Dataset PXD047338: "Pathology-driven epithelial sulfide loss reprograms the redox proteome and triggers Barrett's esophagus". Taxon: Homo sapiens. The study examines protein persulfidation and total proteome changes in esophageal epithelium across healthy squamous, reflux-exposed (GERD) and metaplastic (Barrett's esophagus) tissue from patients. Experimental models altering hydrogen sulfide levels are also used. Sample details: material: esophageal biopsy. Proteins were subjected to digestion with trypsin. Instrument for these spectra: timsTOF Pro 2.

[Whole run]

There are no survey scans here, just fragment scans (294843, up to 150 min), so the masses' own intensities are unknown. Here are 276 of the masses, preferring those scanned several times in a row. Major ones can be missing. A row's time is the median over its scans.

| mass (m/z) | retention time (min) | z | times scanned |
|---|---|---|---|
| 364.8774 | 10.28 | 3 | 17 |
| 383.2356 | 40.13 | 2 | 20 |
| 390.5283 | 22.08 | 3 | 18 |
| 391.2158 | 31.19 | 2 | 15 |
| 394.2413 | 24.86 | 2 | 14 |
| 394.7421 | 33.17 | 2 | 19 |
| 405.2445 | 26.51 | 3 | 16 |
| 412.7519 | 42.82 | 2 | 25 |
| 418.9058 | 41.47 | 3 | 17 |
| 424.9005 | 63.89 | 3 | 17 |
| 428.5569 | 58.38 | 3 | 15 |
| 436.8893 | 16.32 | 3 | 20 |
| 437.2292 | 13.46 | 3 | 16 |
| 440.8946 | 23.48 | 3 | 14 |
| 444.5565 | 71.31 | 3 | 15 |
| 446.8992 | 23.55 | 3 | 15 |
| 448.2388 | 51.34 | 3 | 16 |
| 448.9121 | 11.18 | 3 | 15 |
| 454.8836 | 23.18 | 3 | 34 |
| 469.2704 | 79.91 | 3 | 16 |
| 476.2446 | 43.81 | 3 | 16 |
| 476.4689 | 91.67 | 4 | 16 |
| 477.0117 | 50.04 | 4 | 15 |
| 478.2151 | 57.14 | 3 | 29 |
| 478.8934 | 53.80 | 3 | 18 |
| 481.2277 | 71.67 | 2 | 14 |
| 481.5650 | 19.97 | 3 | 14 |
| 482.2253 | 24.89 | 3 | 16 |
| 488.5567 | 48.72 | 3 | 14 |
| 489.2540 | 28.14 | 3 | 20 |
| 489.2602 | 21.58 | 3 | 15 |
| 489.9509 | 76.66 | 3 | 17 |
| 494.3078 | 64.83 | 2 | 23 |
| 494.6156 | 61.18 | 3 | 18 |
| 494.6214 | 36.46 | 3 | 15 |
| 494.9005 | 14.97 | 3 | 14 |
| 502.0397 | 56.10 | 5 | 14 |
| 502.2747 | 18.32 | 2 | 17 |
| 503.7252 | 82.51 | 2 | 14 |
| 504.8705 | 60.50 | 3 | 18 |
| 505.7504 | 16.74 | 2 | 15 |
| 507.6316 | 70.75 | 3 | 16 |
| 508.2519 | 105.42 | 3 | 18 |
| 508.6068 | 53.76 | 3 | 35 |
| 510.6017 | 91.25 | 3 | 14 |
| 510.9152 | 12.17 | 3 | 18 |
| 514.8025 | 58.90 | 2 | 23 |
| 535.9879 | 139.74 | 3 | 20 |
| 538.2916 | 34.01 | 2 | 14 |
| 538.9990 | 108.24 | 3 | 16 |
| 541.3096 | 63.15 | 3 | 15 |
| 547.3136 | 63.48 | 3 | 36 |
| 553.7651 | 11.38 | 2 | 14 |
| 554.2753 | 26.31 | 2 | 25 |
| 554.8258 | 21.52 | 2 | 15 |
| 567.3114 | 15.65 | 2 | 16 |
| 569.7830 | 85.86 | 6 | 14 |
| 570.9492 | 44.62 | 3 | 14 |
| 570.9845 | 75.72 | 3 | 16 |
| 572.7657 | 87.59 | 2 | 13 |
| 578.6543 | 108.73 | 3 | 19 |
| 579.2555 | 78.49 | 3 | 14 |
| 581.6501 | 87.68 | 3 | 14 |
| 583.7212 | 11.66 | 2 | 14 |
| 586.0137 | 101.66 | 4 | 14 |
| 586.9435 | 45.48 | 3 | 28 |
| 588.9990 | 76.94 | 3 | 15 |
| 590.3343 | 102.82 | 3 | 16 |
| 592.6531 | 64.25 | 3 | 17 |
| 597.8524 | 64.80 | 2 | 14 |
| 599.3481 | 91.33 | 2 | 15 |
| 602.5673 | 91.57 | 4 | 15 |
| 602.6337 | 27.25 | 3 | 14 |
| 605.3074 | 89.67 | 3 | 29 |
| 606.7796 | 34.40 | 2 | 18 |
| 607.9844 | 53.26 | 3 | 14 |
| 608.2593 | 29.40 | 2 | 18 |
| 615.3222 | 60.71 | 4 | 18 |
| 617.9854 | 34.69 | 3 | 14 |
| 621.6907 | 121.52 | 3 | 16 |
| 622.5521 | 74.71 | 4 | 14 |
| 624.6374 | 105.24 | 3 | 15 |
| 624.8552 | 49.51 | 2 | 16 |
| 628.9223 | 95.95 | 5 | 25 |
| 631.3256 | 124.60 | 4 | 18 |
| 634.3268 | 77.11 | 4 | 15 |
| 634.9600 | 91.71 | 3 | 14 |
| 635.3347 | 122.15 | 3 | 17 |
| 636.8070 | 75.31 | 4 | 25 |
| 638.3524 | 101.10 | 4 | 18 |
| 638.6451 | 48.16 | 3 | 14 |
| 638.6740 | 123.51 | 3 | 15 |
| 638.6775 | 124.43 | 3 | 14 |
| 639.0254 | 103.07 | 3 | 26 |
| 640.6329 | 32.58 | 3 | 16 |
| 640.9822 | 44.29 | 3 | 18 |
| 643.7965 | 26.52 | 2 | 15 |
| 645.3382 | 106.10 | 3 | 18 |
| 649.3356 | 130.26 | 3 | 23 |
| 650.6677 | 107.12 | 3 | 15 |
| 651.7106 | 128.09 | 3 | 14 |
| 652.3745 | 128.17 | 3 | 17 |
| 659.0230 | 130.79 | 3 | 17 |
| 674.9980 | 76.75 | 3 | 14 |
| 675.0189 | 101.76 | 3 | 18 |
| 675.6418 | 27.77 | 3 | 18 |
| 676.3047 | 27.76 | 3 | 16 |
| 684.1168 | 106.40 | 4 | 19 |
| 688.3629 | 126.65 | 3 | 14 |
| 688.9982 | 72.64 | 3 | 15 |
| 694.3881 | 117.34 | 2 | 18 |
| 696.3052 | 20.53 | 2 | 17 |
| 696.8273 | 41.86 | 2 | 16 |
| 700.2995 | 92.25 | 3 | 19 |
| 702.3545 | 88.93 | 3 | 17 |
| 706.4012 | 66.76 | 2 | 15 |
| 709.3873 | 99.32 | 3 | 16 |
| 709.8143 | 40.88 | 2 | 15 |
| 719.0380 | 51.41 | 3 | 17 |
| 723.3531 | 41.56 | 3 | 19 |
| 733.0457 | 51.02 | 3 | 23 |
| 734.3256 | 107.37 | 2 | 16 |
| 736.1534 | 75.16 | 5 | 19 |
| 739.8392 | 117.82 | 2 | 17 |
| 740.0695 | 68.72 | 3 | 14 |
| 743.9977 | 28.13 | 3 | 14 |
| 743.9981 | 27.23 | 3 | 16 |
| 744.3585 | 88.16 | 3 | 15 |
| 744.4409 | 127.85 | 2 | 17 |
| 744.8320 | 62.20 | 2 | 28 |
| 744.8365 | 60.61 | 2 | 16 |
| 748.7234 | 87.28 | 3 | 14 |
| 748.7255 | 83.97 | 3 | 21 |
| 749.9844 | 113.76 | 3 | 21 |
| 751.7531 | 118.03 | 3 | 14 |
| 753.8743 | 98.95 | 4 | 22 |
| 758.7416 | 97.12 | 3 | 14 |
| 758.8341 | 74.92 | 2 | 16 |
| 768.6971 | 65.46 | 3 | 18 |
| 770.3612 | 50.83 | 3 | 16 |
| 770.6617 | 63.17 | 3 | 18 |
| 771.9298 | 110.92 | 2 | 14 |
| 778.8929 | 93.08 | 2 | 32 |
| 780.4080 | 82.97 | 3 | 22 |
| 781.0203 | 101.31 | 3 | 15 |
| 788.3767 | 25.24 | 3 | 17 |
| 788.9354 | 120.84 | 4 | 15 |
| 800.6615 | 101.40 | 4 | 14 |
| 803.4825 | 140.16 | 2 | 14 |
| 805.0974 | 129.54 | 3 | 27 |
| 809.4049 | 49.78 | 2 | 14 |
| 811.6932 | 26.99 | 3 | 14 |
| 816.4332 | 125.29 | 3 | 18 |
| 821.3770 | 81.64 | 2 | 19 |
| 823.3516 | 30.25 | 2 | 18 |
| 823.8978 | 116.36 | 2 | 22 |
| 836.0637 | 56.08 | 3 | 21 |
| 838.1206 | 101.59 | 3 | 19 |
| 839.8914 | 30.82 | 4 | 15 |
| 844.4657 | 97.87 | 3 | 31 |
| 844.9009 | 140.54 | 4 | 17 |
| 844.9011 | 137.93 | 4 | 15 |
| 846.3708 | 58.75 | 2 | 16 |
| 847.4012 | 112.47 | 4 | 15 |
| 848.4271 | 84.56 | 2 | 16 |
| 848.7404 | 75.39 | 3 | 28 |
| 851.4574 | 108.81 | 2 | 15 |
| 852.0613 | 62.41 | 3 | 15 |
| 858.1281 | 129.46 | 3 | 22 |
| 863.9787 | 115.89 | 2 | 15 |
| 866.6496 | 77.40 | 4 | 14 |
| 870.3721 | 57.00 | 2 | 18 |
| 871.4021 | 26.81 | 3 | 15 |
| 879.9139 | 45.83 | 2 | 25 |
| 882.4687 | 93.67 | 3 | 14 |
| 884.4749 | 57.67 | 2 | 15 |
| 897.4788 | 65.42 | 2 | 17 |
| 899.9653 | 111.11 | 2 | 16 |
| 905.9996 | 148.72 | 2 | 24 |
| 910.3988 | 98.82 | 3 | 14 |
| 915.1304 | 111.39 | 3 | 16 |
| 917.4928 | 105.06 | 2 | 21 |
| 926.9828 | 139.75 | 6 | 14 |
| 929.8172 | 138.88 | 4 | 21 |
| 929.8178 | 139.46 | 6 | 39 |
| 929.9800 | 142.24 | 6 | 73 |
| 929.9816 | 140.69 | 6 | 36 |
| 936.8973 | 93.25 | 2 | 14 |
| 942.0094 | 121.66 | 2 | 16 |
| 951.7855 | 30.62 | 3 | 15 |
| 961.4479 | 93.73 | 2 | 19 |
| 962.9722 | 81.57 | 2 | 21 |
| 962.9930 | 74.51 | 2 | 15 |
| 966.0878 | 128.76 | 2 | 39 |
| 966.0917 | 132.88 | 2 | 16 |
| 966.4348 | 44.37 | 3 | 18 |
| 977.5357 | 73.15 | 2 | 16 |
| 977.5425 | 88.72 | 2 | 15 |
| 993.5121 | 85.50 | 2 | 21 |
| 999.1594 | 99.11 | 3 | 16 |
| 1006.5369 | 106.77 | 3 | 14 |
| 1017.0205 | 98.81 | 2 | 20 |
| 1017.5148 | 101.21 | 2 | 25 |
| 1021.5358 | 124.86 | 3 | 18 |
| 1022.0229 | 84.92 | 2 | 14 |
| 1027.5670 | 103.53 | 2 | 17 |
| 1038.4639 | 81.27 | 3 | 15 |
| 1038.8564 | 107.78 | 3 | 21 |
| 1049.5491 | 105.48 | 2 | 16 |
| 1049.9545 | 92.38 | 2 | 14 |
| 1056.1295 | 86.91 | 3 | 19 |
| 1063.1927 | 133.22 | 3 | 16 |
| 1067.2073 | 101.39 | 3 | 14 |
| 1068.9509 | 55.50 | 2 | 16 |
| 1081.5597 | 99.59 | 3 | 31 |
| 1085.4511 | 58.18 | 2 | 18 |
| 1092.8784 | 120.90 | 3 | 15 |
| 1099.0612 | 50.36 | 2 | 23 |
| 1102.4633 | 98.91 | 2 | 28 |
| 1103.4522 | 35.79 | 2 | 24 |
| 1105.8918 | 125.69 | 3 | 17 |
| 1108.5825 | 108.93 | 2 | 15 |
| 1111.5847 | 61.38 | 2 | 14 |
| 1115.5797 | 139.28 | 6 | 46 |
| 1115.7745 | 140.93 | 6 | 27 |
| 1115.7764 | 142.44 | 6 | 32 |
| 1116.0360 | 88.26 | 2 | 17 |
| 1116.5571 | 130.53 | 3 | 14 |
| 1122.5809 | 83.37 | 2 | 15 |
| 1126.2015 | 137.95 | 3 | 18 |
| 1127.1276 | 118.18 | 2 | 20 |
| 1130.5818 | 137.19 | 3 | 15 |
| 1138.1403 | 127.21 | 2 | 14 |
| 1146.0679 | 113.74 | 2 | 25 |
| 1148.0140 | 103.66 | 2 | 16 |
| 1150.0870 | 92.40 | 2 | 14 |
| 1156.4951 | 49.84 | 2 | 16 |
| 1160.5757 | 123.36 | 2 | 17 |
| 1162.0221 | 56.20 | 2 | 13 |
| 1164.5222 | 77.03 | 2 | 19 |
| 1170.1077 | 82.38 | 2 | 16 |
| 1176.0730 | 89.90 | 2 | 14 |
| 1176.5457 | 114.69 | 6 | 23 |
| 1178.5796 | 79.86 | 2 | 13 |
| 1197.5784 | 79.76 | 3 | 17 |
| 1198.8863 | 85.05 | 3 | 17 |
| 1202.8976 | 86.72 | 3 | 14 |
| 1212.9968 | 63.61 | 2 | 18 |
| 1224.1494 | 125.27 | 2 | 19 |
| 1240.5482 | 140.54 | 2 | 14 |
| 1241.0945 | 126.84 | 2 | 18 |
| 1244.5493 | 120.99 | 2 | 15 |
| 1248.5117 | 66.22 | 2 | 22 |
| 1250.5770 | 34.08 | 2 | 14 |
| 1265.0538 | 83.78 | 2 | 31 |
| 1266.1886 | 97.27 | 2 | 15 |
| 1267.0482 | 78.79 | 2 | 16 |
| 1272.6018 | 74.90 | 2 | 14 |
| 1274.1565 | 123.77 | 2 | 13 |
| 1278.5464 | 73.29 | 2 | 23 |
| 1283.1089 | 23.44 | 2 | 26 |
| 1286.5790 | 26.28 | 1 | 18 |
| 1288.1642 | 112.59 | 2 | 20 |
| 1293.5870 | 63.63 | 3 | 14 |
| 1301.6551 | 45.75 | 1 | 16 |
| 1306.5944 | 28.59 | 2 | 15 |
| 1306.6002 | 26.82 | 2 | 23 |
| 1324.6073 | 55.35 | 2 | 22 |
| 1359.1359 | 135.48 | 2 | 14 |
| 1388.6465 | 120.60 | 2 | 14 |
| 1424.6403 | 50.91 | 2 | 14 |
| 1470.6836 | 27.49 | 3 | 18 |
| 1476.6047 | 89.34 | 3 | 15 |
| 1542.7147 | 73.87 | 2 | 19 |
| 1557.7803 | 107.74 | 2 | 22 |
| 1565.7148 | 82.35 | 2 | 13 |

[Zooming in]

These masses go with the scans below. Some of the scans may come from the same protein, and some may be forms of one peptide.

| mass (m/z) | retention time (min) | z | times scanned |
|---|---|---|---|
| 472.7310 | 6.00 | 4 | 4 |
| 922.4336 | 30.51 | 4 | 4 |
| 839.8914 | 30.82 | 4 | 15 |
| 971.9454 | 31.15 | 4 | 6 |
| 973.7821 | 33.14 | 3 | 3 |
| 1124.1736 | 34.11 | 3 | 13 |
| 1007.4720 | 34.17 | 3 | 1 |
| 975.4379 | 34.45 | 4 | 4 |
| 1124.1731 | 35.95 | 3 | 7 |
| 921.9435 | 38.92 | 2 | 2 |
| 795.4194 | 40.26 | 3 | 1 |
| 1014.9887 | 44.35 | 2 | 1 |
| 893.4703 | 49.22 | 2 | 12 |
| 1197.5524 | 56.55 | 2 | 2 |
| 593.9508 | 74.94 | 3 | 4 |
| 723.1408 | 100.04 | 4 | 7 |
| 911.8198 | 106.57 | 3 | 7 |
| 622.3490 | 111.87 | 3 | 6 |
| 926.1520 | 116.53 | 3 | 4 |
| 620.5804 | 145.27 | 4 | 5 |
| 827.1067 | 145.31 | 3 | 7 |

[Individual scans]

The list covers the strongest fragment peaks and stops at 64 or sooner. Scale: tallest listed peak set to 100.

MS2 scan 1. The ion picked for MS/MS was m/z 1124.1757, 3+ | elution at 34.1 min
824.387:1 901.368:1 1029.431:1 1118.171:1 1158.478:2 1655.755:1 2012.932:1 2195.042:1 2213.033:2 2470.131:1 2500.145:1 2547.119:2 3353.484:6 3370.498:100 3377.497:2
Proposed sequence: AHQTGETVTGSGTQTQAGATQTVE(+14.02)QDSSHQTGR (confidence 0.20) / AHQTGETVTGSGTQTQAGATQTVEQD(+14.02)SSHQTGR (confidence 0.20)
Positional isomers that this scan does not fully resolve.
Protein: Cornulin (CRNN, Q9UBG3), if the peptide is right
Ions assigned, taking the likeliest candidate: 2213.033 -> b(23), 2195.042 -> b(23)-H2O, 1118.171 -> prec-H2O+++, 1655.755 -> b(17), 2012.932 -> b(21), 824.387 -> b(8)

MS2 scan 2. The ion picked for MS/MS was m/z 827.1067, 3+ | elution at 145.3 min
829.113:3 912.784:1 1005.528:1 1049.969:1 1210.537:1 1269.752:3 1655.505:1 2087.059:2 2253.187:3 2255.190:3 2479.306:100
Proposed sequence: LLDEDHTGTVEFKEFLVLVFK (confidence 0.60)
Protein: Cornulin (CRNN, Q9UBG3), if the peptide is right
Ions assigned: 2479.306 -> prec, 2253.187 -> y(19), 1269.752 -> y(10), 2087.059 -> b(18), 1210.537 -> b(11)

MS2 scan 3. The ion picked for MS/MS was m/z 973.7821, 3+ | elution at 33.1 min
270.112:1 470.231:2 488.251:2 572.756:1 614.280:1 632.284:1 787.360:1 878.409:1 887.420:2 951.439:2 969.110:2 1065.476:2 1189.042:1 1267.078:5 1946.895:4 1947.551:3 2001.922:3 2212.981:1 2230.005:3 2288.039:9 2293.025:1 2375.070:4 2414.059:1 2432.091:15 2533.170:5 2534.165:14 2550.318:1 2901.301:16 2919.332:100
Proposed sequence: GETVTGSGTQTQAGATQTVEQDSSHQTGR (confidence 0.90)
Protein: Cornulin (CRNN, Q9UBG3)
Ions assigned: 2919.332 -> prec, 2432.091 -> y(24), 2534.165 -> y(25) M+1, 2288.039 -> y(22), 2533.170 -> y(25), 1267.078 -> y(25)++, 2375.070 -> y(23), 2001.922 -> y(19), 1065.476 -> y(20)++, 470.231 -> b(5)-H2O, 632.284 -> b(7), 2414.059 -> y(24)-H2O, 878.409 -> y(17)-NH3++, 787.360 -> y(14)++, 614.280 -> b(7)-H2O, 2212.981 -> y(21)-H2O, 270.112 -> b(3)-H2O, 572.756 -> y(10)++

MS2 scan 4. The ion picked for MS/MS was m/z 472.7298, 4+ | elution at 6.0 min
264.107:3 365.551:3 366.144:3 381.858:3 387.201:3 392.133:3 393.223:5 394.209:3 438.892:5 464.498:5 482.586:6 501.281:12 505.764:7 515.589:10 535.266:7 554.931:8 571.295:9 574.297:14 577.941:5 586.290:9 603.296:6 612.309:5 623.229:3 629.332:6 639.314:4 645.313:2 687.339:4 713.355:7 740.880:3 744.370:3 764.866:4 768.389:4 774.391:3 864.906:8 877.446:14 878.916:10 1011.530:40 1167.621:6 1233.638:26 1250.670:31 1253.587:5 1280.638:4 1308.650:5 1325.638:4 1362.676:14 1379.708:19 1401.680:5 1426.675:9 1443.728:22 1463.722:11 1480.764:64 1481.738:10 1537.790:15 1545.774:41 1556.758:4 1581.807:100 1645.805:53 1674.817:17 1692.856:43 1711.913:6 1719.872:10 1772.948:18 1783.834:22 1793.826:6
Proposed sequence: NQTTEM(+15.99)RPERQPQTR (confidence 0.99)
Protein: Cornulin (CRNN, Q9UBG3)
Ions assigned: 1581.807 -> y(13)-CH4SO, 1480.764 -> y(12)-CH4SO, 1645.805 -> y(13), 1011.530 -> y(8), 1250.670 -> y(10)-CH4SO, 1443.728 -> y(11), 1379.708 -> y(11)-CH4SO, 501.281 -> y(4), 515.589 -> y(12)+++, 878.916 -> y(14)-NH3++, 1426.675 -> y(11)-NH3, 713.355 -> y(11)-H2O++, 1167.621 -> y(9), 629.332 -> y(5), 438.892 -> y(10)+++, 612.309 -> y(5)-NH3, 393.223 -> y(6)++, 387.201 -> y(3)-NH3

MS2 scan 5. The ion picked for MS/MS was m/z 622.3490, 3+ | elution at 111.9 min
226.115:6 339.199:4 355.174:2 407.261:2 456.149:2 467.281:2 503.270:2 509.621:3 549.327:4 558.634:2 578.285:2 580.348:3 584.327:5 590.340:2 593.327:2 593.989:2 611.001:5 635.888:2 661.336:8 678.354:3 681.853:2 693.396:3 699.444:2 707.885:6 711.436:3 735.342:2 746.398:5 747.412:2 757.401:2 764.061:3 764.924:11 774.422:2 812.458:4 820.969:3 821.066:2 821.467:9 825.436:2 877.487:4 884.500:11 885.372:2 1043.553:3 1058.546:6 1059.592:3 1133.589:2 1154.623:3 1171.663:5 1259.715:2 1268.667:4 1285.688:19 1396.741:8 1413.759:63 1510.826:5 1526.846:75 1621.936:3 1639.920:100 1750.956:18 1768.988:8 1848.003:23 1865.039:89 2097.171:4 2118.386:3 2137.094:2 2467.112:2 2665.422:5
Proposed sequence: PQLLQNIN(-17.03)GIIEAFRR (confidence 0.20) / PQLLQN(-17.03)INGIIEAFRR (confidence 0.05)
Positional isomers that this scan does not fully resolve.
Protein: Cornulin (CRNN, Q9UBG3), if the peptide is right
Ions assigned, taking the likeliest candidate: 1639.920 -> y(14), 1865.039 -> prec, 1526.846 -> y(13), 1413.759 -> y(12), 1285.688 -> y(11), 1750.956 -> y(15)-NH3, 884.500 -> y(15)++, 1396.741 -> y(12)-NH3, 661.336 -> y(5)-NH3, 226.115 -> b(2), 1171.663 -> y(10), 549.327 -> y(4), 339.199 -> b(3), 1268.667 -> y(11)-NH3, 580.348 -> b(5), 1154.623 -> y(10)-NH3, 1621.936 -> y(14)-H2O, 509.621 -> y(13)+++, 774.422 -> y(6)-NH3

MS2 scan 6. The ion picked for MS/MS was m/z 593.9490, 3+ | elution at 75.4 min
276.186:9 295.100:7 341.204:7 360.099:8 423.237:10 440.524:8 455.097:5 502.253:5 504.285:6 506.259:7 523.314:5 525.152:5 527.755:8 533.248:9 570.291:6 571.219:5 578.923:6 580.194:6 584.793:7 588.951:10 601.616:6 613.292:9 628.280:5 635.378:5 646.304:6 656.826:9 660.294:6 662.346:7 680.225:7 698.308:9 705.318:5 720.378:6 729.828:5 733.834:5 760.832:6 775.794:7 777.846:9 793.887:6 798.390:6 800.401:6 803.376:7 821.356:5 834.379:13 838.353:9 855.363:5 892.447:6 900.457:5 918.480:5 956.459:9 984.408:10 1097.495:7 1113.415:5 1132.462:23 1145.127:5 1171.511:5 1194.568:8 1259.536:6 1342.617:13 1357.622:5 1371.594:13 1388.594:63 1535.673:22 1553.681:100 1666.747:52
Proposed sequence: LLDEDHTGTVEFKEF (confidence 0.95)
Protein: Cornulin (CRNN, Q9UBG3)
Ions assigned: 1553.681 -> y(13), 1666.747 -> y(14), 1535.673 -> y(13)-H2O, 956.459 -> y(8), 1194.568 -> y(10), 360.099 -> DED internal, 570.291 -> y(4), 646.304 -> y(11)-H2O++, 798.390 -> y(6), 1357.622 -> b(12), 705.318 -> b(6)-H2O

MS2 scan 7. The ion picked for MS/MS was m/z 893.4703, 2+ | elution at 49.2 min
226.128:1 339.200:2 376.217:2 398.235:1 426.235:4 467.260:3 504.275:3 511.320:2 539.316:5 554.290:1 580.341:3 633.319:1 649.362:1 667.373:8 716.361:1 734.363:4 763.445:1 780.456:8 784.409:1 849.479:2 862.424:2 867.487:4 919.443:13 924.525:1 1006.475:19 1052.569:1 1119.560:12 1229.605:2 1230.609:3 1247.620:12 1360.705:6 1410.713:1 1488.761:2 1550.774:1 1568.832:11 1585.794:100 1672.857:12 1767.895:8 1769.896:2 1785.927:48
Proposed sequence: ISPQIQLSGQTEQTQK (confidence 0.99)
Protein: Cornulin (CRNN, Q9UBG3)
Ions assigned: 1585.794 -> y(14), 1785.927 -> prec, 1006.475 -> y(9), 919.443 -> y(8), 1247.620 -> y(11), 1672.857 -> y(15), 1119.560 -> y(10), 667.373 -> b(6), 780.456 -> b(7), 1360.705 -> y(12), 539.316 -> b(5), 734.363 -> y(6), 426.235 -> b(4), 867.487 -> b(8), 504.275 -> y(4), 580.341 -> PQIQL internal, 1230.609 -> y(11)-H2O M+1, 467.260 -> PQIQ internal, 339.200 -> PQI internal, 849.479 -> b(8)-H2O, 862.424 -> y(7), 1229.605 -> y(11)-H2O, 511.320 -> a(5), 376.217 -> y(3), 1488.761 -> y(13), 633.319 -> y(5), 1052.569 -> b(10), 649.362 -> b(6)-H2O, 784.409 -> y(14)-H2O++, 1410.713 -> b(13), 716.361 -> y(6)-H2O, 398.235 -> a(4)

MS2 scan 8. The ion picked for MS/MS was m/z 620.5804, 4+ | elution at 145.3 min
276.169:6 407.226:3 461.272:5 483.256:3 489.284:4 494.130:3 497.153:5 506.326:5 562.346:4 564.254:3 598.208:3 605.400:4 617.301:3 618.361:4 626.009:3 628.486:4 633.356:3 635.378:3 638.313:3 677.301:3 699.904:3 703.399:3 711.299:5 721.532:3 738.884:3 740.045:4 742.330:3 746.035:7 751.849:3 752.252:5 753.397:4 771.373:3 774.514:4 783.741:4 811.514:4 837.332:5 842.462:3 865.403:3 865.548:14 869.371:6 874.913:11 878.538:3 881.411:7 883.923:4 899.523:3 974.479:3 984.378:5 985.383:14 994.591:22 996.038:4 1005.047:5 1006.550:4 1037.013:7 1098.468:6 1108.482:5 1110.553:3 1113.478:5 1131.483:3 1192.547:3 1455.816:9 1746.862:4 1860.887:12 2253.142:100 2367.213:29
Proposed sequence: LLDEDHTGTVEFKEFLVLVFK (confidence 0.90)
Protein: Cornulin (CRNN, Q9UBG3)
Ions assigned: 2253.142 -> y(19), 994.591 -> y(8), 865.548 -> y(7), 881.411 -> b(8), 276.169 -> y(2)-H2O, 1005.047 -> y(17)++, 506.326 -> y(4), 996.038 -> y(17)-H2O++, 605.400 -> y(5), 489.284 -> y(8)-NH3++, 635.378 -> y(10)++, 1192.547 -> b(11)-H2O, 699.904 -> y(11)++

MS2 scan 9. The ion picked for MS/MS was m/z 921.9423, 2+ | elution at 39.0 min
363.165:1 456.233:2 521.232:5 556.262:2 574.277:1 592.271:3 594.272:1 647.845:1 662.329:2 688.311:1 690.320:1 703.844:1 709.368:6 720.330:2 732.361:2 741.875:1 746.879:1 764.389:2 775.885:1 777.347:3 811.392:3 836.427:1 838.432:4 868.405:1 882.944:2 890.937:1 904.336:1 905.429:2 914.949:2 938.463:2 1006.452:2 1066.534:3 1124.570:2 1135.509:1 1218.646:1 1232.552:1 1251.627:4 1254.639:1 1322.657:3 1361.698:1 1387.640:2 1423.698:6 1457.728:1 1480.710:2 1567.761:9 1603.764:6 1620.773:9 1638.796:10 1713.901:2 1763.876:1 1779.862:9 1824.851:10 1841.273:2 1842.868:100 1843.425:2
Proposed sequence: GQNRPGVQTQGQATGSAW (confidence 0.99)
Protein: Cornulin (CRNN, Q9UBG3)
Ions assigned: 1842.868 -> prec, 1638.796 -> b(17), 1620.773 -> b(17)-H2O, 1567.761 -> b(16), 709.368 -> b(7), 1423.698 -> b(14), 521.232 -> y(5), 1251.627 -> b(12), 777.347 -> y(8), 1322.657 -> b(13), 811.392 -> b(17)-NH3++, 592.271 -> y(6), 1066.534 -> b(10), 456.233 -> b(4), 1387.640 -> y(14), 1006.452 -> y(10), 1480.710 -> b(15), 938.463 -> b(9), 732.361 -> b(15)-NH3++, 905.429 -> y(9), 720.330 -> y(7), 703.844 -> b(14)-NH3++, 363.165 -> y(3)

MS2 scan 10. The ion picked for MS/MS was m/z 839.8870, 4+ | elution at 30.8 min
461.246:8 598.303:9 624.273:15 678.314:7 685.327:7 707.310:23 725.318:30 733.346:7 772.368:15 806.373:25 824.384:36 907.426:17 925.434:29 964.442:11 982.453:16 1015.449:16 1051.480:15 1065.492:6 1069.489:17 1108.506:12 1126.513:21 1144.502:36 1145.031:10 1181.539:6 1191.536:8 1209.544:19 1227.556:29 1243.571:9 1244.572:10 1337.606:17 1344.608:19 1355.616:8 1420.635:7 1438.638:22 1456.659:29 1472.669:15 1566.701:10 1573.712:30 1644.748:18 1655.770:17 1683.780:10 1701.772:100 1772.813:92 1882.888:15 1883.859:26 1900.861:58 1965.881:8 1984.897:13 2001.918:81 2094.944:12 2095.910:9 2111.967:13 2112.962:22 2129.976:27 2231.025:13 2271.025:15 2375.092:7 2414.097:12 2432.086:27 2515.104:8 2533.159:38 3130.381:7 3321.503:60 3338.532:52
Against scan 3, this peptide measures about 437.19 Da heavier. Shared peaks include scan 3's y(19), y(20)++, y(23), y(24) and y(25). Shifted by that mass: that scan's b(7) to 1069.489 (b(11) here).
Proposed sequence: AHQTGETVTGSGTQTQAGATQTVEQDSSHQTGR (confidence 0.95) / HAQTGETVTGSGTQTQAGATQTVEQDSSHQTGR (confidence 0.05)
Two adjacent residues could be the other way round.
Protein: Cornulin (CRNN, Q9UBG3)
Ions assigned, taking the likeliest candidate: 1701.772 -> y(16), 1772.813 -> y(17), 2001.918 -> y(19), 1900.861 -> y(18), 2533.159 -> y(25), 1144.502 -> y(10), 824.384 -> b(8), 1573.712 -> y(14), 725.318 -> b(7), 925.434 -> b(9), 1456.659 -> b(15), 1227.556 -> b(13), 2432.086 -> y(24), 2129.976 -> y(20), 1883.859 -> y(18)-NH3, 806.373 -> b(8)-H2O, 707.310 -> b(7)-H2O, 1438.638 -> b(15)-H2O, 2112.962 -> y(20)-NH3, 1126.513 -> b(12), 1209.544 -> b(13)-H2O, 1344.608 -> y(12), 1644.748 -> y(15), 1337.606 -> b(14)-H2O, 907.426 -> b(9)-H2O, 1655.770 -> b(17), 1069.489 -> b(11), 982.453 -> b(10), 1015.449 -> y(9), 772.368 -> y(7), 1472.669 -> y(13), 1882.888 -> y(18)-H2O, 1051.480 -> b(11)-H2O, 624.273 -> b(6), 2271.025 -> y(22)-NH3, 1984.897 -> y(19)-NH3, 2231.025 -> y(21), 2111.967 -> y(20)-H2O, 2414.097 -> y(24)-H2O, 1108.506 -> b(12)-H2O, 964.442 -> b(10)-H2O, 1244.572 -> y(11) M+1, 1566.701 -> b(16)-H2O, 1683.780 -> y(16)-H2O, 1243.571 -> y(11), 598.303 -> y(5), 461.246 -> y(4), 2515.104 -> y(25)-H2O, 1355.616 -> b(14), 685.327 -> y(6), 678.314 -> b(14)++, 2375.092 -> y(23), 3130.381 -> y(31)-H2O, 1065.492 -> y(20)++

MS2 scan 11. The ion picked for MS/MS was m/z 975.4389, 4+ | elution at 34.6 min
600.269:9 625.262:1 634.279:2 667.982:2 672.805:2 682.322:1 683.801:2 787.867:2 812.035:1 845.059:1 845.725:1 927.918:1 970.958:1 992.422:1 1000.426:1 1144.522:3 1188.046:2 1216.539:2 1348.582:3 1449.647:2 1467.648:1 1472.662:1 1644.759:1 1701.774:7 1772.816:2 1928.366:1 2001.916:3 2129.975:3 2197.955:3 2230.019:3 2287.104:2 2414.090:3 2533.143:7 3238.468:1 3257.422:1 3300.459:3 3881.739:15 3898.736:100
Proposed sequence: EQDRAHQTGE(+14.02)TVTGSGTQTQAGATQTVEQDSSHQTGR (confidence 0.25)
Protein: Cornulin (CRNN, Q9UBG3), if the peptide is right
Ions assigned: 600.269 -> b(5), 1701.774 -> y(16), 2533.143 -> y(25), 2129.975 -> y(20), 2414.090 -> y(24)-H2O, 2001.916 -> y(19), 1144.522 -> y(22)++, 1772.816 -> y(17), 1188.046 -> y(23)++, 1216.539 -> y(24)++, 634.279 -> b(11)++, 672.805 -> y(12)++, 667.982 -> y(19)+++, 1449.647 -> b(13)-H2O, 970.958 -> prec-H2O++++, 1644.759 -> y(15), 1472.662 -> y(13), 845.059 -> y(25)+++

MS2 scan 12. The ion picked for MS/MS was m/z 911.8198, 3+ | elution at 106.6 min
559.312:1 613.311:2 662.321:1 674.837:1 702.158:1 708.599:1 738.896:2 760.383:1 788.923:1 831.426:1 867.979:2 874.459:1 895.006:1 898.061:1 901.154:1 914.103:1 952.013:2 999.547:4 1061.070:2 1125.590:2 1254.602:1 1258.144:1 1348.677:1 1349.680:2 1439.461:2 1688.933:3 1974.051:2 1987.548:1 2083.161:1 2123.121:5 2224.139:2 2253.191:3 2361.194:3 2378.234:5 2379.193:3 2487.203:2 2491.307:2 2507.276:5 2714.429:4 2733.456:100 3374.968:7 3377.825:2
Proposed sequence: LLEQEFADVIVKPHDPATVDEVLR (confidence 0.90)
Protein: Cornulin (CRNN, Q9UBG3)
Ions assigned: 2733.456 -> prec, 2507.276 -> y(22), 2378.234 -> y(21), 999.547 -> y(9), 2361.194 -> y(21)-NH3, 1688.933 -> y(15), 738.896 -> y(13)++, 1125.590 -> y(20)++, 1974.051 -> y(18), 1061.070 -> y(19)++, 613.311 -> b(5), 952.013 -> b(17)++, 760.383 -> b(6), 674.837 -> y(12)++, 831.426 -> b(7), 1348.677 -> y(12)

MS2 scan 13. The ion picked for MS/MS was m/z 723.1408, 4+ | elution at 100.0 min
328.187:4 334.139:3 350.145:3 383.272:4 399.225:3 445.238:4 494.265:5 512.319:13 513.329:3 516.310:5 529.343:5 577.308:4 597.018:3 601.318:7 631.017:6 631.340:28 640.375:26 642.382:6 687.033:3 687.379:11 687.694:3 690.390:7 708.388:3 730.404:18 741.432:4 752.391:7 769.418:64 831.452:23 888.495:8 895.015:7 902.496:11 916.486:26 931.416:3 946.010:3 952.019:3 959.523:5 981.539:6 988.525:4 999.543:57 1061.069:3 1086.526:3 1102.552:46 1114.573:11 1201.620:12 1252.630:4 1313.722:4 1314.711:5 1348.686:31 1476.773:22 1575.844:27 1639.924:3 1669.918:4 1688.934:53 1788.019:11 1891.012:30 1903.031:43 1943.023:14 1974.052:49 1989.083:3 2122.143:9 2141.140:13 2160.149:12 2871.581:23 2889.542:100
Against scan 12, the neutral mass is about 156.10 Da heavier. The peaks in common include scan 12's y(9), y(12), y(15), y(18) and y(19)++. Shifted by that mass: that scan's b(5) to 769.418 (b(6) here), b(6) to 916.486 (b(7) here).
Proposed sequence: RLLEQEFADVIVKPHDPATVDEVLR (confidence 0.99)
Protein: Cornulin (CRNN, Q9UBG3)
Ions assigned: 2889.542 -> prec, 769.418 -> b(6), 999.543 -> y(9), 1688.934 -> y(15), 1974.052 -> y(18), 1102.552 -> b(9), 1903.031 -> y(17), 1348.686 -> y(12), 1891.012 -> b(16), 631.340 -> y(5), 1575.844 -> y(14), 640.375 -> b(5), 916.486 -> b(7), 831.452 -> y(7), 1476.773 -> y(13), 730.404 -> y(6), 512.319 -> b(4), 2160.149 -> b(19), 1201.620 -> b(10), 1788.019 -> y(16), 902.496 -> y(8), 1114.573 -> y(10), 888.495 -> b(15)++, 752.391 -> b(6)-NH3, 601.318 -> b(10)++, 631.017 -> b(16)+++, 981.539 -> y(9)-H2O, 1314.711 -> b(11), 516.310 -> y(4), 494.265 -> b(8)++, 383.272 -> b(3), 328.187 -> DVI internal, 334.139 -> FAD internal, 687.033 -> b(18)+++, 952.019 -> y(17)++, 350.145 -> PHD internal, 399.225 -> ADVI internal, 946.010 -> b(16)++, 1061.069 -> y(19)++

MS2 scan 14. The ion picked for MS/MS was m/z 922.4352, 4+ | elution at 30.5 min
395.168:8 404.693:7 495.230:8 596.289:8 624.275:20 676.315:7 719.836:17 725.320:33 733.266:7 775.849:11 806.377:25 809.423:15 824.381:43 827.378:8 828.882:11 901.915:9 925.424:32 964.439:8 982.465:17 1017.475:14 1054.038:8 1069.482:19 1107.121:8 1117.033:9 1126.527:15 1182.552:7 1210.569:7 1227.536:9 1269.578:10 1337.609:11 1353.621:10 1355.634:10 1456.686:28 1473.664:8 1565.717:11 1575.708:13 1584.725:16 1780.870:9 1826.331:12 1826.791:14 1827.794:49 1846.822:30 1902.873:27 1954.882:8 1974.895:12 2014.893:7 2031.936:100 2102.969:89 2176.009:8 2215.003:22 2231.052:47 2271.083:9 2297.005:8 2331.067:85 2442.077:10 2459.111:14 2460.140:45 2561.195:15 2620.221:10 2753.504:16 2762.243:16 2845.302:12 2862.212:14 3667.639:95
Proposed sequence: AHQTGETVTGSGTQTQAGATQTVE(+14.02)QDSSHQTGRTSK (confidence 0.15) / AHQTGETVTGSGTQTQAGATQTVEQDSSHQTGR(+14.02)TSK (confidence 0.10) / AHQTGETVTGSGTQTQAGATQTVEQD(+14.02)SSHQTGRTSK (confidence 0.10)
Positional isomers that this scan does not fully resolve.
Protein: Cornulin (CRNN, Q9UBG3), if the peptide is right
Ions assigned, taking the likeliest candidate: 2031.936 -> y(19), 2102.969 -> y(20), 2231.052 -> y(21), 2460.140 -> y(23), 824.381 -> b(8), 725.320 -> b(7), 925.424 -> b(9), 1456.686 -> b(15), 806.377 -> b(8)-H2O, 624.275 -> b(6), 1069.482 -> b(11), 719.836 -> b(15)-H2O++, 982.465 -> b(10), 2762.243 -> y(27), 1584.725 -> b(16), 2561.195 -> y(24), 1126.527 -> b(12), 1974.895 -> y(18), 2845.302 -> y(28)-H2O, 828.882 -> y(15)-H2O++, 1337.609 -> b(14)-H2O, 1355.634 -> b(14), 1227.536 -> b(13), 901.915 -> y(16)++, 964.439 -> b(10)-H2O, 495.230 -> b(5), 2014.893 -> y(19)-NH3

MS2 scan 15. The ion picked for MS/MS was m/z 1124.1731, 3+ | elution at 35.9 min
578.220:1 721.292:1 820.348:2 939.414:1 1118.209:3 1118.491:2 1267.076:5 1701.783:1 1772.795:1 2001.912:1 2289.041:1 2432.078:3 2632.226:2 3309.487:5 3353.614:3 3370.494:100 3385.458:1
Proposed sequence: AHQTGE(+14.02)TVTGSGTQTQAGATQTVEQDSSHQTGR (confidence 0.35)
Protein: Cornulin (CRNN, Q9UBG3), if the peptide is right
Ions assigned: 1267.076 -> y(25)++, 2432.078 -> y(24), 2632.226 -> y(26), 1118.491 -> prec-NH3+++, 1701.783 -> y(16), 2001.912 -> y(19), 1772.795 -> y(17)

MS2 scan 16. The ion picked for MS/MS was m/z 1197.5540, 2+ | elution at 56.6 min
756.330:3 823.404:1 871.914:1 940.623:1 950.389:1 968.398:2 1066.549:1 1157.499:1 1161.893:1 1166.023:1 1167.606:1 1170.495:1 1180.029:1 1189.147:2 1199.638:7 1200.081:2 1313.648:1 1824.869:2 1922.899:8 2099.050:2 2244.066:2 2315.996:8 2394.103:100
Proposed sequence: GQNRPGVQTQGQATGSAWVSSYD (confidence 0.60)
Protein: Cornulin (CRNN, Q9UBG3), if the peptide is right
Ions assigned: 2394.103 -> prec, 756.330 -> y(6), 2244.066 -> b(22)-NH3, 1824.869 -> b(18), 1066.549 -> b(10)

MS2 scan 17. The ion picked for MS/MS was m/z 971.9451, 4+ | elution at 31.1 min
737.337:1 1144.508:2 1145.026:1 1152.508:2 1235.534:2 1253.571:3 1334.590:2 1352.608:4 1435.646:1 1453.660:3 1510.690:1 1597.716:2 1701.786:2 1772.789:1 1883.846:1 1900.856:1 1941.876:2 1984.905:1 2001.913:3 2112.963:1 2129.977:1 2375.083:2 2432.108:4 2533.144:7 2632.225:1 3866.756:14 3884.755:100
Compared with scan 10, the neutral mass is about 528.23 Da heavier. Recurring here: scan 10's y(16), y(17), y(18), y(19), y(20), y(23), y(24) and y(25). Shifted by that mass: that scan's b(6) to 1152.508 (b(10) here), b(7) to 1253.571 (b(11) here), b(8) to 1352.608 (b(12) here), b(9) to 1453.660 (b(13) here), b(10) to 1510.690 (b(14) here).
Proposed sequence: EQDRAHQTGETVTGSGTQTQAGATQTVEQDSSHQTGR (confidence 0.90)
Protein: Cornulin (CRNN, Q9UBG3)
Ions assigned: 3884.755 -> prec, 2533.144 -> y(25), 1352.608 -> b(12), 2432.108 -> y(24), 1253.571 -> b(11), 1453.660 -> b(13), 2001.913 -> y(19), 1334.590 -> b(12)-H2O, 1144.508 -> y(10), 1597.716 -> b(15), 1152.508 -> b(10), 2375.083 -> y(23), 1235.534 -> b(11)-H2O, 1701.786 -> y(16), 1510.690 -> b(14), 1883.846 -> b(18), 2112.963 -> b(20), 1772.789 -> y(17), 2129.977 -> y(20), 737.337 -> b(6), 2632.225 -> y(26), 1435.646 -> b(28)++, 1900.856 -> y(18), 1984.905 -> b(19)

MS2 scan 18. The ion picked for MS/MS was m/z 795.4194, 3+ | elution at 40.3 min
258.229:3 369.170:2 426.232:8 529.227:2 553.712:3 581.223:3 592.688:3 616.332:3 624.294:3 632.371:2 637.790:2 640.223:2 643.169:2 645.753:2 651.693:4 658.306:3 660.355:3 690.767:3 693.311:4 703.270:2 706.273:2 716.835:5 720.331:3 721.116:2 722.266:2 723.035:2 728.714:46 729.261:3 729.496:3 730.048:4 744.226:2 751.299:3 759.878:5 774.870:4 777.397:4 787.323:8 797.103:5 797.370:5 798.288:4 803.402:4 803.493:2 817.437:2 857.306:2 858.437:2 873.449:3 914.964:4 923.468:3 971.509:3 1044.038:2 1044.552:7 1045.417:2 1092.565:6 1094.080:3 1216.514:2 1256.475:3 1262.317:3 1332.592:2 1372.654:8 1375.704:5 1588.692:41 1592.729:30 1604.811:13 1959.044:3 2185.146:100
Proposed sequence: ISPQIQLSGQTEQTQKAGEGKR (confidence 0.90)
Protein: Cornulin (CRNN, Q9UBG3)
Ions assigned: 728.714 -> y(20)+++, 426.232 -> b(4), 1092.565 -> y(20)++, 914.964 -> y(17)-NH3++, 923.468 -> y(17)++, 1044.038 -> y(19)++

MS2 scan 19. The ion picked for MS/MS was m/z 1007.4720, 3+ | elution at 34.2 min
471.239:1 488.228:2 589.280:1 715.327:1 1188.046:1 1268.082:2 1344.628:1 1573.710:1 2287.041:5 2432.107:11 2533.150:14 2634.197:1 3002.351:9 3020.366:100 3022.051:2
Compared with scan 10, this peptide measures about 336.12 Da lighter. Shared peaks include scan 10's y(12), y(14), y(24) and y(25).
Proposed sequence: TGETVTGSGTQTQAGATQTVEQDSSHQTGR (confidence 0.60)
Protein: Cornulin (CRNN, Q9UBG3), if the peptide is right
Ions assigned: 3020.366 -> prec, 2533.150 -> y(25), 2432.107 -> y(24), 488.228 -> b(5), 1188.046 -> y(23)++, 1573.710 -> y(14), 589.280 -> b(6), 715.327 -> b(8)-H2O, 1344.628 -> y(12)

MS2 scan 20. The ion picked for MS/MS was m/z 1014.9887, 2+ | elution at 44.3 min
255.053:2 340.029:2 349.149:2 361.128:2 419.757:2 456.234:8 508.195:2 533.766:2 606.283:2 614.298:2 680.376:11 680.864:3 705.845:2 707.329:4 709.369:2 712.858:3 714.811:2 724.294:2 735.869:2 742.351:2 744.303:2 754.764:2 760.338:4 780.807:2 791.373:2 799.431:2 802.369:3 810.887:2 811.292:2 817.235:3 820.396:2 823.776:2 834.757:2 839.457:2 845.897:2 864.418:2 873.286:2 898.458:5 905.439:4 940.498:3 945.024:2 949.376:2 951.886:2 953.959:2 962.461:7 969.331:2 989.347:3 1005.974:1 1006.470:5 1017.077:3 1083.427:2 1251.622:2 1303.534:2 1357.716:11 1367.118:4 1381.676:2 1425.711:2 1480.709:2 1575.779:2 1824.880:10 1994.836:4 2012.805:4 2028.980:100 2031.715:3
Compared with scan 9, this peptide measures about 186.09 Da heavier. Shared peaks include scan 9's b(4), b(7), b(12) and b(15). Shifted by that mass: scan 9's b(17) to 1824.880 (b(18) here), y(5) to 707.329 (y(7) here).
Proposed sequence: GQNRPGVQTQGQATGSAWVS (confidence 0.90)
Protein: Cornulin (CRNN, Q9UBG3)
Ions assigned: 2028.980 -> prec, 1824.880 -> b(18), 456.234 -> b(4), 962.461 -> b(19)++, 1006.470 -> prec-NH3++, 707.329 -> y(7), 606.283 -> y(6), 1251.622 -> b(12), 709.369 -> b(7), 820.396 -> b(8)-NH3, 533.766 -> b(10)++, 953.959 -> b(19)-NH3++, 1480.709 -> b(15), 810.887 -> b(17)-H2O++, 1005.974 -> prec-H2O++

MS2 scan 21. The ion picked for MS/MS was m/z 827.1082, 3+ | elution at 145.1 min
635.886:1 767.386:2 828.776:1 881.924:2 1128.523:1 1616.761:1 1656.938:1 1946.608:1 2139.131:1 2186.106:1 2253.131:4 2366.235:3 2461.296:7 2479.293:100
Proposed sequence: LLDEDHTGTVEFKEFLVLVFK (confidence 0.60)
Protein: Cornulin (CRNN, Q9UBG3), if the peptide is right
Ions assigned: 2253.131 -> y(19), 2366.235 -> y(20), 2186.106 -> b(19)

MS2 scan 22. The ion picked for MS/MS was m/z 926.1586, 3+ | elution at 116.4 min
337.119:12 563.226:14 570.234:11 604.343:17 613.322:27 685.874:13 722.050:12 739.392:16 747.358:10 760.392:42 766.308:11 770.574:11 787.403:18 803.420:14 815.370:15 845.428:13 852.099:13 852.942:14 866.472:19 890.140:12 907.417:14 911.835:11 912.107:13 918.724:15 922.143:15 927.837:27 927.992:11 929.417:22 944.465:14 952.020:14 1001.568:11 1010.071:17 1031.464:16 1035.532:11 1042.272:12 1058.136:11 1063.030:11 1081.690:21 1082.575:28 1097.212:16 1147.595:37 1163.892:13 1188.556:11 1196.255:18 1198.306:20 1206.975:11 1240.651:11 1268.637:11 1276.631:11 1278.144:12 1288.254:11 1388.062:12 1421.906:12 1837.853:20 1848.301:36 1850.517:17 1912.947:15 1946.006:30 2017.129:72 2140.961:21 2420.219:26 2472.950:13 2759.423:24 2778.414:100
Proposed sequence: unidentified

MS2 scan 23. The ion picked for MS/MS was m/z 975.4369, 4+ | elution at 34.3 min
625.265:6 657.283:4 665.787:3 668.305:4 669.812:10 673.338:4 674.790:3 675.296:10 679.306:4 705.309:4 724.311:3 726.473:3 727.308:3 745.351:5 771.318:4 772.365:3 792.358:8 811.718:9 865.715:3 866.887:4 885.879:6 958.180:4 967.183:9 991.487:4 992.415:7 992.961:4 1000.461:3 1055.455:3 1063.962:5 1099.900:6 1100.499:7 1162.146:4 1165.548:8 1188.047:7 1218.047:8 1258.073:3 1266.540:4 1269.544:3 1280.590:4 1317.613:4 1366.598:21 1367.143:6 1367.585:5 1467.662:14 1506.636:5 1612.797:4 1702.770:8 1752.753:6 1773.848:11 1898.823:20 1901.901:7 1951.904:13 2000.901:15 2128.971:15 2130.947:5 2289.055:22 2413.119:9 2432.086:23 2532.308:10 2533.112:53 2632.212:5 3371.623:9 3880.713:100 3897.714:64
Proposed sequence: E(+14.02)QDRAHQTGETVTGSGTQTQAGATQTVEQDSSHQTGR (confidence 0.10) / EQDRAHQTGE(+14.02)TVTGSGTQTQAGATQTVEQDSSHQTGR (confidence 0.10) / EQDR(+14.02)AHQTGETVTGSGTQTQAGATQTVEQDSSHQTGR (confidence 0.05) / EQD(+14.02)RAHQTGETVTGSGTQTQAGATQTVEQDSSHQTGR (confidence 0.05)
Positional isomers that this scan does not fully resolve.
Protein: Cornulin (CRNN, Q9UBG3), if the peptide is right
Ions assigned, taking the likeliest candidate: 2533.112 -> y(25), 2432.086 -> y(24), 1467.662 -> b(13), 675.296 -> b(12)-NH3++, 792.358 -> y(23)+++, 1188.047 -> y(23)++, 625.265 -> b(11)-H2O++, 1752.753 -> b(17)-NH3, 1367.143 -> y(27)++, 2632.212 -> y(26), 1063.962 -> b(20)++, 992.961 -> y(19)-NH3++, 668.305 -> y(6)-NH3, 772.365 -> y(7), 1269.544 -> b(25)-NH3++, 1258.073 -> y(25)-H2O++, 1055.455 -> b(20)-NH3++

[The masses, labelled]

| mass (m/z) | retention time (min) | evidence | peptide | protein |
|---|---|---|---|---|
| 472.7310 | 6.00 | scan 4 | NQTTEM(+15.99)RPERQPQTR | CRNN |
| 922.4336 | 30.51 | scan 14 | AHQTGETVTGSGTQTQAGATQTVE(+14.02)QDSSHQTGRTSK (only a guess) | CRNN, if the peptide is right |
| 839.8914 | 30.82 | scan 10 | AHQTGETVTGSGTQTQAGATQTVEQDSSHQTGR | CRNN |
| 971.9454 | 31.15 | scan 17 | EQDRAHQTGETVTGSGTQTQAGATQTVEQDSSHQTGR | CRNN |
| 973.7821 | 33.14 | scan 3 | GETVTGSGTQTQAGATQTVEQDSSHQTGR | CRNN |
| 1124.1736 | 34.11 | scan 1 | AHQTGETVTGSGTQTQAGATQTVE(+14.02)QDSSHQTGR (only a guess) | CRNN, if the peptide is right |
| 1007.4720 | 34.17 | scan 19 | TGETVTGSGTQTQAGATQTVEQDSSHQTGR (uncertain) | CRNN, if the peptide is right |
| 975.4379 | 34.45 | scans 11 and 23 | EQDRAHQTGE(+14.02)TVTGSGTQTQAGATQTVEQDSSHQTGR (only a guess) | CRNN, if the peptide is right |
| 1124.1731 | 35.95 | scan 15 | AHQTGE(+14.02)TVTGSGTQTQAGATQTVEQDSSHQTGR (only a guess) | CRNN, if the peptide is right |
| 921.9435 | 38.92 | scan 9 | GQNRPGVQTQGQATGSAW | CRNN |
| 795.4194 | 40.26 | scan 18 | ISPQIQLSGQTEQTQKAGEGKR | CRNN |
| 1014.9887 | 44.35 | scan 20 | GQNRPGVQTQGQATGSAWVS | CRNN |
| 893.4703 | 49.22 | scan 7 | ISPQIQLSGQTEQTQK | CRNN |
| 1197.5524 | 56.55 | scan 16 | GQNRPGVQTQGQATGSAWVSSYD (uncertain) | CRNN, if the peptide is right |
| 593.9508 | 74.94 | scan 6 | LLDEDHTGTVEFKEF | CRNN |
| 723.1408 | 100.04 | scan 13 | RLLEQEFADVIVKPHDPATVDEVLR | CRNN |
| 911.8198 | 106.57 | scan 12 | LLEQEFADVIVKPHDPATVDEVLR | CRNN |
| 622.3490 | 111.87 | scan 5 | PQLLQNIN(-17.03)GIIEAFRR (only a guess) | CRNN, if the peptide is right |
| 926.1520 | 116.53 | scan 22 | no label | - |
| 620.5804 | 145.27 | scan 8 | LLDEDHTGTVEFKEFLVLVFK | CRNN |
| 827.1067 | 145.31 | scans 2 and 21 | LLDEDHTGTVEFKEFLVLVFK (uncertain) | CRNN, if the peptide is right |

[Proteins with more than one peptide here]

- Scans 3, 4, 6, 7, 8, 9, 10, 12, 13, 17, 18 and 20: 12 peptides of Cornulin (CRNN, Q9UBG3). These scans cover residues 35-80, 146-165 and 179-252 of its 495 residues. Scans 1, 2, 5, 11, 14, 15, 16, 19, 21 and 23 may belong here too.